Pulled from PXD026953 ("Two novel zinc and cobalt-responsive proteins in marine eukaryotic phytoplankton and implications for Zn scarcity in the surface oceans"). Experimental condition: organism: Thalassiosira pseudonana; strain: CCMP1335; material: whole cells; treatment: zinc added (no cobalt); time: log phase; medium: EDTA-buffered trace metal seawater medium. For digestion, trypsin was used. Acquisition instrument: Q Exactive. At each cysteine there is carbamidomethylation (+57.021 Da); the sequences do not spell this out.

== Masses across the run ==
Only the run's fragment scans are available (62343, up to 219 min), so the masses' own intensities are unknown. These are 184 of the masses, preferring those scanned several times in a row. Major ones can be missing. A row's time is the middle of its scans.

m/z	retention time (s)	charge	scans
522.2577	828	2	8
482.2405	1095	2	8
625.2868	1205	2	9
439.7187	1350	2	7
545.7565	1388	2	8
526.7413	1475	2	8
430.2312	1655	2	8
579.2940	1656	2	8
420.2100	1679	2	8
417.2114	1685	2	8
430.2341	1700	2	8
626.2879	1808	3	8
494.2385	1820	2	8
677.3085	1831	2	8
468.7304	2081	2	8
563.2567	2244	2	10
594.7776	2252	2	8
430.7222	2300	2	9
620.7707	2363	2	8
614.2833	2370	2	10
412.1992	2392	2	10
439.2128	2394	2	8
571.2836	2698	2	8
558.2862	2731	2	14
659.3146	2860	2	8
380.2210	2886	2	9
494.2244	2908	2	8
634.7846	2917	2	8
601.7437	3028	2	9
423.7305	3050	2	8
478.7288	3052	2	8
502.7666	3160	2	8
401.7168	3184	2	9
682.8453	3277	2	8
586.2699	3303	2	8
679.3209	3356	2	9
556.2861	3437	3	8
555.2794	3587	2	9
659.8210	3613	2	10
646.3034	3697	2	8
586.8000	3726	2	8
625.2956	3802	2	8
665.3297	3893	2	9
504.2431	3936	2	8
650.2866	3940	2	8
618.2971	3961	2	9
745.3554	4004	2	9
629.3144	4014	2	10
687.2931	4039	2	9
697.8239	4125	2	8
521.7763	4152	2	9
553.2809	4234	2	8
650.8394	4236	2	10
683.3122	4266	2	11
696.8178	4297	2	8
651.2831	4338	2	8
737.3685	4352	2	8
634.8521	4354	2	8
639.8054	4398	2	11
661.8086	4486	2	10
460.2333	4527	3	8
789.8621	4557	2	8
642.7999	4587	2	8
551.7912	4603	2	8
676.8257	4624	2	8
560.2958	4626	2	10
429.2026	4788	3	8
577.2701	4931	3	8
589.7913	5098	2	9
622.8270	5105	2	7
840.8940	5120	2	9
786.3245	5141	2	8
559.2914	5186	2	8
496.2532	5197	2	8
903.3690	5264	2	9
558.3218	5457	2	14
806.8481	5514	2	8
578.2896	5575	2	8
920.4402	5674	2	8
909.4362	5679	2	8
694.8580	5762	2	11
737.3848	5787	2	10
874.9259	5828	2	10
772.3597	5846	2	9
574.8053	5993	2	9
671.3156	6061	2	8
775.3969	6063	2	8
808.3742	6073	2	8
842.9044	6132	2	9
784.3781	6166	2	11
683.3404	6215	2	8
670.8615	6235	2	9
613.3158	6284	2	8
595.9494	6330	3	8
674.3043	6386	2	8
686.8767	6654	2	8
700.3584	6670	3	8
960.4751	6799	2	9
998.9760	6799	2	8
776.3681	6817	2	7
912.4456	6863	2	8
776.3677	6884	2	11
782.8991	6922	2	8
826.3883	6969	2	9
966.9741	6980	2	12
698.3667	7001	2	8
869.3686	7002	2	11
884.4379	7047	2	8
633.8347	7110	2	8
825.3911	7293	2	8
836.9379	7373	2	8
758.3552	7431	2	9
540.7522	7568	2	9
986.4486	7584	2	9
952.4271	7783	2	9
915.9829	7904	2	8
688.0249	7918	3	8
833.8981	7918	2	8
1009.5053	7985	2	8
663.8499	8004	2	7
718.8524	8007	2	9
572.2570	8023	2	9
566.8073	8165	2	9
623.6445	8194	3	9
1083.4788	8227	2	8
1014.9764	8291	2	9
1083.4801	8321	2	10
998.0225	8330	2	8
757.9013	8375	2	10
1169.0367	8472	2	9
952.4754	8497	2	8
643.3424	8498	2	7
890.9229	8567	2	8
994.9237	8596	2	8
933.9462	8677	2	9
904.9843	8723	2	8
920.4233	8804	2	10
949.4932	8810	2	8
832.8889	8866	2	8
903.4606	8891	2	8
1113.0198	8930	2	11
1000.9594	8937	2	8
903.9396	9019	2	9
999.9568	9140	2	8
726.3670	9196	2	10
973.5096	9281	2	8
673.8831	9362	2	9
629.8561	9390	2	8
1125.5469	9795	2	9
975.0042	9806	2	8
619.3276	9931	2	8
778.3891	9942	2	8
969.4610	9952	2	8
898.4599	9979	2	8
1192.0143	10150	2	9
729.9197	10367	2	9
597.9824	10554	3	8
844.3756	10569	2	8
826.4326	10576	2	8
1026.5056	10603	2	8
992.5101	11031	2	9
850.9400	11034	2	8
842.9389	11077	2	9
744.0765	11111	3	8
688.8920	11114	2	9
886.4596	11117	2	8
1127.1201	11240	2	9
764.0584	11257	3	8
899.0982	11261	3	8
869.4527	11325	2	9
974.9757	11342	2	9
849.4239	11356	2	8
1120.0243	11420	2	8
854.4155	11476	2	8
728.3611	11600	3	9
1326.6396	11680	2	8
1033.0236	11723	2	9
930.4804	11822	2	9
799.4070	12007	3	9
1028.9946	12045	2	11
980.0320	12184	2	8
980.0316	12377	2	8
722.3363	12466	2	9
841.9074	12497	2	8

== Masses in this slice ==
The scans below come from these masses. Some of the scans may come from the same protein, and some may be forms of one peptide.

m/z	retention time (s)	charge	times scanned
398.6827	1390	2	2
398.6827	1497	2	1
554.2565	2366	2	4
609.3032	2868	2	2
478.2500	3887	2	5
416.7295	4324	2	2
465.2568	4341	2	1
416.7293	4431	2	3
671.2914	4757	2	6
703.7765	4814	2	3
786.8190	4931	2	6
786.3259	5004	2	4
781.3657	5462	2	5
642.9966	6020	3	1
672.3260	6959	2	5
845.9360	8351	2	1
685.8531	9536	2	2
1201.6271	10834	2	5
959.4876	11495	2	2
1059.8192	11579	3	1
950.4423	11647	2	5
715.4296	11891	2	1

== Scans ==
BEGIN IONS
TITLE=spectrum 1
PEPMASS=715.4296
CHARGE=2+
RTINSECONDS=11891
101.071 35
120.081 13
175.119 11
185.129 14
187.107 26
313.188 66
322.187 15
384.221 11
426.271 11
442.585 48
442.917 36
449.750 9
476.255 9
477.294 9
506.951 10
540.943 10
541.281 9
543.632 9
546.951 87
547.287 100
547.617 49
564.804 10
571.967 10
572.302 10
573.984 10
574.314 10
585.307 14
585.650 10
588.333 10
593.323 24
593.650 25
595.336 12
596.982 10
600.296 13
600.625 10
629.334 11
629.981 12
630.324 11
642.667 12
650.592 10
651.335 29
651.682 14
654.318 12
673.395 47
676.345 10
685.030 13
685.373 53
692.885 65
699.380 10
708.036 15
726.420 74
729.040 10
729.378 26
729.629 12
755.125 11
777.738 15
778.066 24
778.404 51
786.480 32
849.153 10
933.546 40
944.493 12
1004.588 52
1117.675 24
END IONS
Suggested sequence: IAQLAFLGNIITR
Reliability: 99%
Other candidates: none
Fragment matches:
175.119 y1
673.395 y6
786.480 y7
933.546 y8
1004.588 y9
1117.675 y10
185.129 b2
313.188 b3
426.271 b4
384.221 int(AQLA)
101.071 imm(Q)
120.081 imm(F)

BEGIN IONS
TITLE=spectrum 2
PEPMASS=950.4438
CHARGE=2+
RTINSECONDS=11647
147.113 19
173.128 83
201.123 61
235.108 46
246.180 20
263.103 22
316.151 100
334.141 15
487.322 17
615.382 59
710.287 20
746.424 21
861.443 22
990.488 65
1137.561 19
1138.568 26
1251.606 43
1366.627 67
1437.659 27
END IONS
Suggested sequence: SIDFADNFEDMGAQLVK
Reliability: 99%
Other candidates: none
Fragment matches:
147.113 y1
246.180 y2
487.322 y4
615.382 y6
746.424 y7
861.443 y8
990.488 y9
1137.561 y10
1251.606 y11
1366.627 y12
1437.659 y13
201.123 b2
316.151 b3
173.128 a2
235.108 int(DF-CO)
263.103 int(DF)
334.141 int(DFA)
1138.568 y10 M+1

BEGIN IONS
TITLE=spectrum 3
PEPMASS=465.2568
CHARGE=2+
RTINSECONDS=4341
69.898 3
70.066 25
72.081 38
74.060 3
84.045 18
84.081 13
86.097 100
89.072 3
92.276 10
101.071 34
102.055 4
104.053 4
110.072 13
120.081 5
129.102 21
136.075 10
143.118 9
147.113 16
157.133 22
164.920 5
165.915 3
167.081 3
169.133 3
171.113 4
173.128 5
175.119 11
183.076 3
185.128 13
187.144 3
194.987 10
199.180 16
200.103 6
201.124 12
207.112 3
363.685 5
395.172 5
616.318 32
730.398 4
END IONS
Suggested sequence: no confident match

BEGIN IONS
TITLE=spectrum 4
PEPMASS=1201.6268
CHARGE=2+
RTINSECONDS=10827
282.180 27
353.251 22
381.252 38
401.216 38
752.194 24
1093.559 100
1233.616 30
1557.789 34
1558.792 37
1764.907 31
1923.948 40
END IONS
Suggested sequence: APIVVTGDNIDLTPALSDYVNSK
Reliability: 60%
Other candidates: none
Fragment matches:
1093.559 y10
282.180 b3
381.252 b4

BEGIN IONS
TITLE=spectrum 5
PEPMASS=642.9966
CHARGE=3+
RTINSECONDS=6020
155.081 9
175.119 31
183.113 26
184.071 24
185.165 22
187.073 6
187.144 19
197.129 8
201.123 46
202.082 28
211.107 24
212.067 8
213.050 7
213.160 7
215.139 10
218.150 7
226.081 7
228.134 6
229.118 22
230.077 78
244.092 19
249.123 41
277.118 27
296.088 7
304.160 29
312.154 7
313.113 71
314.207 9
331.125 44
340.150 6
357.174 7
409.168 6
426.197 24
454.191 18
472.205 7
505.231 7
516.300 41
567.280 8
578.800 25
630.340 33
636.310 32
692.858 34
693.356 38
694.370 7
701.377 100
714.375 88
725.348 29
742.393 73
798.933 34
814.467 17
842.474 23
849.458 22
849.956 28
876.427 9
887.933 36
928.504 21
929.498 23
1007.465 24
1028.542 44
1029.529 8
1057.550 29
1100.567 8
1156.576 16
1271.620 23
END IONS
Suggested sequence: NDTIVLDGAGEKPAIEER
Reliability: 99%
Other candidates: none
Fragment matches:
175.119 y1
304.160 y2
714.375 y6
842.474 y7
1028.542 y9
578.800 y11²⁺
1271.620 y12
636.310 y12²⁺
692.858 y13²⁺
742.393 y14²⁺
798.933 y15²⁺
849.458 y16²⁺
230.077 b2
331.125 b3
212.067 b2-H2O
213.050 b2-NH3
313.113 b3-H2O
426.197 b4-H2O
202.082 a2
185.165 int(IV-CO)
187.073 int(GE)
187.144 int(TI-CO)
197.129 int(TI-H2O)
201.123 int(LD-CO)
213.160 int(IV)
215.139 int(TI)
229.118 int(LD)
244.092 int(DGA)
314.207 int(TIV)
357.174 int(LDGA)
693.356 y13²⁺ M+1
849.956 y16²⁺ M+1

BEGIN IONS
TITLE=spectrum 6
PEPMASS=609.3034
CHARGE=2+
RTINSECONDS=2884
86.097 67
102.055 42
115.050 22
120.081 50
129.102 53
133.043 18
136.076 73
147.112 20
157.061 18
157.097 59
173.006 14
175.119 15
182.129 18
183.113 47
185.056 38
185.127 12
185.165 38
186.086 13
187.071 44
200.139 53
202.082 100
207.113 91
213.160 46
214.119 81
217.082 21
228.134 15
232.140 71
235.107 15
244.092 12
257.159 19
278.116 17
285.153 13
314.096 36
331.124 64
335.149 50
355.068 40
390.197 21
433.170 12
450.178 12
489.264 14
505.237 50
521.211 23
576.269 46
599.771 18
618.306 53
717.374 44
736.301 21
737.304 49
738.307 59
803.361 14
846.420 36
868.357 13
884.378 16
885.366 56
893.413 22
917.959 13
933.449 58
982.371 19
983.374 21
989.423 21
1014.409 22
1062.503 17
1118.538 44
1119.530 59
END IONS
Suggested sequence: VGGASEVEVNEK
Reliability: 99%
Other candidates: none
Fragment matches:
147.112 y1
390.197 y3
489.264 y4
618.306 y5
717.374 y6
846.420 y7
933.449 y8
1118.538 y11
157.097 b2
214.119 b3
285.153 b4
129.102 a2
257.159 a4
186.086 int(GGA)
102.055 imm(E)

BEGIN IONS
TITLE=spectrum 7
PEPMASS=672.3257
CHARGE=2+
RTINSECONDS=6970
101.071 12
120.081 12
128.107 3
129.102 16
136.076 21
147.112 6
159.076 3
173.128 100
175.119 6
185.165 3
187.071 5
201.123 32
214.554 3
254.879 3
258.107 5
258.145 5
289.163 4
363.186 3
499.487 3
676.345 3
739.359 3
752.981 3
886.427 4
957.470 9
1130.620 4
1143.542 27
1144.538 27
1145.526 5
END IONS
Suggested sequence: TVGEAFTQFTDK
Reliability: 99%
Other candidates: none
Fragment matches:
147.112 y1
363.186 y3
739.359 y6
886.427 y7
957.470 y8
1143.542 y10
201.123 b2
258.145 b3
129.102 y1-H2O
173.128 a2
159.076 int(GE-CO)
187.071 int(GE)
258.107 int(GEA)
101.071 imm(Q)
120.081 imm(F)
1144.538 y10 M+1

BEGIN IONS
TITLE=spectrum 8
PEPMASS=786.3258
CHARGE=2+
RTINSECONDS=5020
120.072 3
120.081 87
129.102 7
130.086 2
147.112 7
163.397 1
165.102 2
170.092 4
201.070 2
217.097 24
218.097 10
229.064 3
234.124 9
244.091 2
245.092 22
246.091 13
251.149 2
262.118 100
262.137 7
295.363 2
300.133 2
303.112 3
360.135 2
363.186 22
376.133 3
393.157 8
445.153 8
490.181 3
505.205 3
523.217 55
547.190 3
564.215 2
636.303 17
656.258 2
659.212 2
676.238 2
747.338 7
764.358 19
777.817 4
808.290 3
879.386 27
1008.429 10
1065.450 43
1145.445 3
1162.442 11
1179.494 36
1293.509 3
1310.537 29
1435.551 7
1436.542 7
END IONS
Suggested sequence: FNMNGEDQICTDK
Reliability: 99%
Other candidates: none
Fragment matches:
147.112 y1
262.137 y2
363.186 y3
523.217 y4
636.303 y5
764.358 y6
879.386 y7
1008.429 y8
1065.450 y9
1179.494 y10
262.118 b2
393.157 b3
564.215 b5
808.290 b7
129.102 y1-H2O
130.086 y1-NH3
505.205 y4-H2O
747.338 y6-NH3
245.092 b2-NH3
376.133 b3-NH3
547.190 b5-NH3
676.238 b6-NH3
234.124 a2
777.817 precursor-NH3²⁺
218.097 int(NM-CO)
244.091 int(DQ)
246.091 int(NM)
303.112 int(MNG)
360.135 int(NMN)
120.081 imm(F)

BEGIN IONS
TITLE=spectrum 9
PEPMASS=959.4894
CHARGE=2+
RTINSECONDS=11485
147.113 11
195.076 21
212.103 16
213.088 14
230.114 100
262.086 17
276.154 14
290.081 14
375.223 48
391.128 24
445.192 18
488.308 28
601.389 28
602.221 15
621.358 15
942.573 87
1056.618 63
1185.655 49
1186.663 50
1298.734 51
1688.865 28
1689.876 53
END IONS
Suggested sequence: TQTCELENPMILLVEK
Reliability: 99%
Other candidates: none
Fragment matches:
147.113 y1
276.154 y2
375.223 y3
488.308 y4
601.389 y5
942.573 y8
1056.618 y9
1185.655 y10
1298.734 y11
1688.865 y14
230.114 b2
212.103 b2-H2O
213.088 b2-NH3
602.221 b5-H2O
262.086 int(TC)
290.081 int(CE)
391.128 int(TCE)
1186.663 y10 M+1
1689.876 y14 M+1

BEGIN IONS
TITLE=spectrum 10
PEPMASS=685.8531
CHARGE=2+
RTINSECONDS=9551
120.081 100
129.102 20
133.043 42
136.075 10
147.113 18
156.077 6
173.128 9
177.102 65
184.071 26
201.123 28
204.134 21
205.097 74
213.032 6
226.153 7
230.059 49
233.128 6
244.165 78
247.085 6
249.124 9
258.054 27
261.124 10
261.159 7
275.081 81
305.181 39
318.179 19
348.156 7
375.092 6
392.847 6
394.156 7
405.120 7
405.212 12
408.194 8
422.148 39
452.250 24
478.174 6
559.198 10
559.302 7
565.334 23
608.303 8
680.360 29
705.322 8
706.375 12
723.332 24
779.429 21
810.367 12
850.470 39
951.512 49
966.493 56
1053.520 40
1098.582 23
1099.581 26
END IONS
Suggested sequence: GFISPYFISDPK
Reliability: 99%
Other candidates: none
Fragment matches:
147.113 y1
244.165 y2
559.302 y5
706.375 y6
966.493 y8
1053.520 y9
205.097 b2
318.179 b3
405.212 b4
129.102 y1-H2O
226.153 y2-H2O
177.102 a2
348.156 int(SPY)
408.194 int(PYF)
608.303 int(PYFIS)
723.332 int(PYFISD)
120.081 imm(F)
136.075 imm(Y)
Probably mixed in: CNFTAVDIFTGK, charge 2, m/z 686.83; its peaks: y2 204.134, b2 275.081, y3 305.181, b3 422.148, y4 452.250, y5 565.334, y6 680.360, y7 779.429, y8 850.470, y9 951.512, y10 1098.582

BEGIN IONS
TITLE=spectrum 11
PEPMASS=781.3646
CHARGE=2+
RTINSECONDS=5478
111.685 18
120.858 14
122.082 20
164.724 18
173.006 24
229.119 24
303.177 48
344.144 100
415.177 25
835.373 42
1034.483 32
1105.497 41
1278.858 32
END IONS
Suggested sequence: LDDIAAQATNMDQR
Reliability: 90%
Other candidates: none
Fragment matches:
303.177 y2
835.373 y7
1034.483 y9
1105.497 y10
229.119 b2
344.144 b3

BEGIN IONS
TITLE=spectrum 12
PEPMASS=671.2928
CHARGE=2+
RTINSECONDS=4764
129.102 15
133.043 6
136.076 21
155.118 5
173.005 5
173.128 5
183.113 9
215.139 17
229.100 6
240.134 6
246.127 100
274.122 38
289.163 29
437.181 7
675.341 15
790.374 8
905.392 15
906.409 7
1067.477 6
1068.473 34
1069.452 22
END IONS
Suggested sequence: CLYDN[+0.9840]GTLDNR
Reliability: 99%
Other candidates: none
Fragment matches:
289.163 y2
675.341 y6
790.374 y7
905.392 y8
1068.473 y9
274.122 b2
437.181 b3
133.043 a1
246.127 a2
215.139 int(TL)
136.076 imm(Y)

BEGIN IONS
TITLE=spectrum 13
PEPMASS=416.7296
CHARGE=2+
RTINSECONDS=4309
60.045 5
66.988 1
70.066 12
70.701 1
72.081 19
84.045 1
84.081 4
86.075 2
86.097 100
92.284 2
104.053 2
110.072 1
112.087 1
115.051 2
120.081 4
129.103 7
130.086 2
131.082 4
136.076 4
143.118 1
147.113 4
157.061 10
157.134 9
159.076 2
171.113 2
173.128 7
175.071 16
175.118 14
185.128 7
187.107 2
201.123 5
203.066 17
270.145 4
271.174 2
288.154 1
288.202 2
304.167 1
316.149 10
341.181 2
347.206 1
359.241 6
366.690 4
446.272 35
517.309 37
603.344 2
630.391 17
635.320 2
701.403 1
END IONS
Suggested sequence: SDLASALR
Reliability: 99%
Other candidates: none
Fragment matches:
175.118 y1
288.202 y2
359.241 y3
446.272 y4
517.309 y5
630.391 y6
203.066 b2
316.149 b3
271.174 y2-NH3
60.045 a1
175.071 a2
288.154 a3
131.082 int(AS-CO)
157.134 int(LA-CO)
159.076 int(AS)
185.128 int(LA)
86.097 imm(L/I)
112.087 imm(R-NH3)

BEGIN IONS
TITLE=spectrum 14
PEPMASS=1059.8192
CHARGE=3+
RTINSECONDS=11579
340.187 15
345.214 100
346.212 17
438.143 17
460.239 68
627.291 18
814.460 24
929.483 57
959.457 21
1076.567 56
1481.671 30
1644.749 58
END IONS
Suggested sequence: ADTP[+15.9949]IETGFDAQNGVYCNMFDAGIIDPTK as its M+1 isotope
Reliability: 75%
Other candidates: ADTPIETGFDAQNGVYCNM[+15.9949]FDAGIIDPTK as its M+1 isotope - 10%
The site of the modification is ambiguous.
Fragment matches, taking the likeliest candidate:
345.214 y3
460.239 y4
814.460 y8
929.483 y9
1076.567 y10
1481.671 y13
1644.749 y14
438.143 int(YCN)

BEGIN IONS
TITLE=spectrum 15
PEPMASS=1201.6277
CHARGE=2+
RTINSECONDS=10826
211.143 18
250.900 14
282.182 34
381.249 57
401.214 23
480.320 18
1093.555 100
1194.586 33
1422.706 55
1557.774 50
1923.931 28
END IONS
Suggested sequence: APIVVTGDNIDLTPALSDYVNSK
Reliability: 90%
Other candidates: none
Fragment matches:
1093.555 y10
1194.586 y11
1422.706 y13
282.182 b3
381.249 b4
480.320 b5
211.143 int(PI)

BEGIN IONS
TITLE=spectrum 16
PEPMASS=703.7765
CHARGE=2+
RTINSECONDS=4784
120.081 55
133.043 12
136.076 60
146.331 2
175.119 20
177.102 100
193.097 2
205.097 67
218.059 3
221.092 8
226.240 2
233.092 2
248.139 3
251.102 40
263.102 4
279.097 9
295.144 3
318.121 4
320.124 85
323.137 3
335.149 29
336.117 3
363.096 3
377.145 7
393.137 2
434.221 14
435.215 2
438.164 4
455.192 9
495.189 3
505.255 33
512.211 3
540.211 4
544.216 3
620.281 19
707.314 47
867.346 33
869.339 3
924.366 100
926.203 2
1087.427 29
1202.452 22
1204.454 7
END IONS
Suggested sequence: GFDYGCSDAVCR
Reliability: 99%
Other candidates: none
Fragment matches:
175.119 y1
335.149 y2
434.221 y3
505.255 y4
620.281 y5
707.314 y6
867.346 y7
924.366 y8
1087.427 y9
544.216 y9²⁺
1202.452 y10
205.097 b2
320.124 b3
540.211 b5
318.121 y2-NH3
177.102 a2
512.211 a5
193.097 int(YG-CO)
218.059 int(GC)
221.092 int(YG)
251.102 int(DY-CO)
263.102 int(FD)
279.097 int(DY)
336.117 int(DYG)
363.096 int(CSD)
120.081 imm(F)
133.043 imm(C(cam))
136.076 imm(Y)

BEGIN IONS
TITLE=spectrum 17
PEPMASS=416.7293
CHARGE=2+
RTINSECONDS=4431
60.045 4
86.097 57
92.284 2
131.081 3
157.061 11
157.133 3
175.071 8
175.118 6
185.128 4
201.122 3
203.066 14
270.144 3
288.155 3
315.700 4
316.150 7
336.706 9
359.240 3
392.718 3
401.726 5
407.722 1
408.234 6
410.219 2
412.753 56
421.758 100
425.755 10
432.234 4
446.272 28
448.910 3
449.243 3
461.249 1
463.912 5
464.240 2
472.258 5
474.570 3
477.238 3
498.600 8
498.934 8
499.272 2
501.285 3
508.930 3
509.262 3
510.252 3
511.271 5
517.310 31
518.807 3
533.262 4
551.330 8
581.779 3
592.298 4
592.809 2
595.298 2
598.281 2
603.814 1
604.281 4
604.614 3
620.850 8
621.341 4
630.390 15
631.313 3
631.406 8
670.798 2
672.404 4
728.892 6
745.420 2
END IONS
The same precursor as scan 13, but 2 min later. The peaks in common include scan 13's b2, b3, y1, y3, y4, y5 and y6.
Suggested sequence: SDLASALR
Reliability: 99%
Other candidates: none
Fragment matches:
175.118 y1
359.240 y3
446.272 y4
517.310 y5
630.390 y6
315.700 y6²⁺
745.420 y7
203.066 b2
316.150 b3
60.045 a1
175.071 a2
288.155 a3
407.722 precursor-H2O²⁺
86.097 imm(L/I)

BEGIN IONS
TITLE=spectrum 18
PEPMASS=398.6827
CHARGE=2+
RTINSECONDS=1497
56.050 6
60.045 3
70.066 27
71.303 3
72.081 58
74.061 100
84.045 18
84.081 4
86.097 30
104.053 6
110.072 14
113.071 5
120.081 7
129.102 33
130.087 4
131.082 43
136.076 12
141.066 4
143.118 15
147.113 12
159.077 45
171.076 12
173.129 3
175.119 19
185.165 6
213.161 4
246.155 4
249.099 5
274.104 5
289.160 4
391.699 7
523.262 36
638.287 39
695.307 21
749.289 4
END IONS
Suggested sequence: TGDSFNR
Reliability: 98%
Other candidates: none
Fragment matches:
175.119 y1
289.160 y2
523.262 y4
638.287 y5
695.307 y6
159.077 b2
274.104 b3
141.066 b2-H2O
74.061 a1
131.082 a2
60.045 imm(S)
120.081 imm(F)

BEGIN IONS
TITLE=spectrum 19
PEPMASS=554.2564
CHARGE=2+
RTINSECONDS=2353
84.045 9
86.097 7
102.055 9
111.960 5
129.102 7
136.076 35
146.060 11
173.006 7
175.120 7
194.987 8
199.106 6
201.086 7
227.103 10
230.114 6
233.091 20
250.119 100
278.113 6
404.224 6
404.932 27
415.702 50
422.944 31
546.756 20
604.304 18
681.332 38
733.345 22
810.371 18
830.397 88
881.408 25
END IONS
Suggested sequence: NYPEAETGAR
Reliability: 99%
Other candidates: none
Fragment matches:
175.120 y1
404.224 y4
604.304 y6
733.345 y7
830.397 y8
415.702 y8²⁺
278.113 b2
250.119 a2
199.106 int(PE-CO)
201.086 int(EA)
227.103 int(PE)
230.114 int(TGA)
84.045 imm(E-H2O)
102.055 imm(E)
136.076 imm(Y)

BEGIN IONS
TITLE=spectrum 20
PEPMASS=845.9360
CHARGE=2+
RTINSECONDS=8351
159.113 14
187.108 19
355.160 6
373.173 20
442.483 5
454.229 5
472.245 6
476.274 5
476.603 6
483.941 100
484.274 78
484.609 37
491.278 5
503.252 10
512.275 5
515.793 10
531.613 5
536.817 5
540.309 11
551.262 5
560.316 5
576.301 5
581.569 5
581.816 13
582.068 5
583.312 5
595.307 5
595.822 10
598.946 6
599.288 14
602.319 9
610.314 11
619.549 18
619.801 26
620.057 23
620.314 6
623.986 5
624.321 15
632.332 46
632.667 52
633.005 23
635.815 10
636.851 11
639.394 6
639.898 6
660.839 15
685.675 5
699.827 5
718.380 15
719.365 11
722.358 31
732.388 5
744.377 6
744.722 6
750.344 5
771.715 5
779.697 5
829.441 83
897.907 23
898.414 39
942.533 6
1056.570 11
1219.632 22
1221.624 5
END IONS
Suggested sequence: SVADVYNIPGLTNAEK
Reliability: 90%
Other candidates: none
Fragment matches:
732.388 y7
829.441 y8
942.533 y9
1056.570 y10
1219.632 y11
610.314 y11²⁺
187.108 b2
373.173 b4
472.245 b5
744.377 y14-NH3²⁺
355.160 b4-H2O
454.229 b5-H2O
159.113 a2

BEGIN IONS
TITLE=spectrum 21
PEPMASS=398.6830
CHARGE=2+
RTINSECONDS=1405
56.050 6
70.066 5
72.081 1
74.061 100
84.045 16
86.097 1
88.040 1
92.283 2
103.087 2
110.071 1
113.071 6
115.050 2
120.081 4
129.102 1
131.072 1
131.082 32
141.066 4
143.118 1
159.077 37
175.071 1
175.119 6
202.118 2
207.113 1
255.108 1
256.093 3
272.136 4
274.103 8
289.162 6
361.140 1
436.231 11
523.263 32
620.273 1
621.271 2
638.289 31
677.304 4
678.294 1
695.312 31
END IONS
The same precursor as scan 18, but 2 min earlier. The peaks in common include scan 18's b2, b3, y1, y2, y4, y5 and y6.
Suggested sequence: TGDSFNR
Reliability: 98%
Other candidates: none
Fragment matches:
175.119 y1
289.162 y2
436.231 y3
523.263 y4
638.289 y5
695.312 y6
159.077 b2
274.103 b3
272.136 y2-NH3
620.273 y5-H2O
677.304 y6-H2O
141.066 b2-H2O
256.093 b3-H2O
74.061 a1
131.082 a2
88.040 imm(D)
120.081 imm(F)

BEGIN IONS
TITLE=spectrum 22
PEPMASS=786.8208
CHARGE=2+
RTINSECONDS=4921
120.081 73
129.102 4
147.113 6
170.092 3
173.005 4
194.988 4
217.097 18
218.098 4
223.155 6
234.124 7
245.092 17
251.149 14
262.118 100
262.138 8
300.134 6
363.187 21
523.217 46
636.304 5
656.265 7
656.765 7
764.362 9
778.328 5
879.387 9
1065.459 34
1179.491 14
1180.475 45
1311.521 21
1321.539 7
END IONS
Relative to scan 8, this peptide measures about 0.99 Da heavier. Recurring here: that scan's y1, y2, y3, y4, y5, y6, y7 and y9. Moved by the same mass: that scan's y10 to 1180.475.
Suggested sequence: FNMN[+0.9840]GEDQICTDK
Reliability: 98%
Other candidates: none
Fragment matches:
147.113 y1
262.138 y2
363.187 y3
523.217 y4
636.304 y5
764.362 y6
879.387 y7
1065.459 y9
1180.475 y10
656.265 y11²⁺
262.118 b2
129.102 y1-H2O
245.092 b2-NH3
234.124 a2
120.081 imm(F)
656.765 y11²⁺ M+1

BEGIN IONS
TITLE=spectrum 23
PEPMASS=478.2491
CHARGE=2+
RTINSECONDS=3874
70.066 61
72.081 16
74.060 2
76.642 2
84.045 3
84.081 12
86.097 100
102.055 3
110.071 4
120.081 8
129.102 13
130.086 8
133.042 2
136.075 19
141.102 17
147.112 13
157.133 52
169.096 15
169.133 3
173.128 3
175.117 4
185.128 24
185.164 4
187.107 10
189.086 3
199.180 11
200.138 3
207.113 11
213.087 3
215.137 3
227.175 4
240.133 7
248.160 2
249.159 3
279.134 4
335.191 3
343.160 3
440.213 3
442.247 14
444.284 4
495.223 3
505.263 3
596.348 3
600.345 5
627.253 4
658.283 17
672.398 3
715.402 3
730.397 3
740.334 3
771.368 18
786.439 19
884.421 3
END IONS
Suggested sequence: ALLYCSTK
Reliability: 99%
Other candidates: none
Fragment matches:
147.112 y1
248.160 y2
335.191 y3
495.223 y4
658.283 y5
771.368 y6
185.128 b2
129.102 y1-H2O
130.086 y1-NH3
157.133 a2
189.086 int(ST)
199.180 int(LL-CO)
227.175 int(LL)
74.060 imm(T)
84.081 imm(K-NH3)
86.097 imm(L/I)
133.042 imm(C(cam))
136.075 imm(Y)

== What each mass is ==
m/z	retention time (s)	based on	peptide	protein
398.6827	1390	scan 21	TGDSFNR	Kazal-like domain-containing protein (B8C788)
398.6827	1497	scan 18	TGDSFNR	Kazal-like domain-containing protein (B8C788)
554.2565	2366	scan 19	NYPEAETGAR	Uncharacterized protein (B8BTT8)
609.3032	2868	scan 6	VGGASEVEVNEK	HSP60
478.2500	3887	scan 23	ALLYCSTK	HSP60
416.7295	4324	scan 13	SDLASALR	Kazal-like domain-containing protein (B8C788)
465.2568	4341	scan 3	not assigned	-
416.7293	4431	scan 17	SDLASALR	Kazal-like domain-containing protein (B8C788)
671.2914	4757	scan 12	CLYDN[+0.9840]GTLDNR	Kazal-like domain-containing protein (B8C788)
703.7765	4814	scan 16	GFDYGCSDAVCR	Kazal-like domain-containing protein (B8C788)
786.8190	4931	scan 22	FNMN[+0.9840]GEDQICTDK	Kazal-like domain-containing protein (B8C788)
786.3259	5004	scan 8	FNMNGEDQICTDK	Kazal-like domain-containing protein (B8C788)
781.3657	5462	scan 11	LDDIAAQATNMDQR	HSP60
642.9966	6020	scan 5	NDTIVLDGAGEKPAIEER	HSP60
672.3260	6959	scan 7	TVGEAFTQFTDK	Uncharacterized protein (B8BTT8)
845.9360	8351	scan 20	SVADVYNIPGLTNAEK	Photosystem II 12 kDa extrinsic protein (B8BVI4)
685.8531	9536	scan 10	GFISPYFISDPK	HSP60
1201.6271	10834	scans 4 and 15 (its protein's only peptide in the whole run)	APIVVTGDNIDLTPALSDYVNSK	Light-repressed protein a (B8BRE6) (rests on one peptide)
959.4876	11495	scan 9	TQTCELENPMILLVEK	HSP60
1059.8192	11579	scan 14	ADTP[+15.9949]IETGFDAQNGVYCNMFDAGIIDPTK as its M+1 isotope (site uncertain)	HSP60
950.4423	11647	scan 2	SIDFADNFEDMGAQLVK	HSP60
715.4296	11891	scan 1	IAQLAFLGNIITR	Uncharacterized protein (B8CFG4)

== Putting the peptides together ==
- Scans 2, 5, 6, 9, 10, 11, 14 and 23: 8 peptides of Mitochondrial chaperonin (HSP60, B5YLQ5, Thalassiosira pseudonana). These scans cover residues 60-76, 199-226, 329-346, 382-393, 419-440 and 475-503 of its 557 residues.
- Scans 7 and 19: 2 peptides of Uncharacterized protein (THAPSDRAFT_261275, B8BTT8, Thalassiosira pseudonana). These scans cover residues 2-13 and 62-71 of its 212 residues.
- Scans 8, 12, 13, 16, 17, 18, 21 and 22: 5 peptides of Kazal-like domain-containing protein (THAPSDRAFT_23813, B8C788, Thalassiosira pseudonana). These scans cover residues 211-223 and 252-289 of its 326 residues.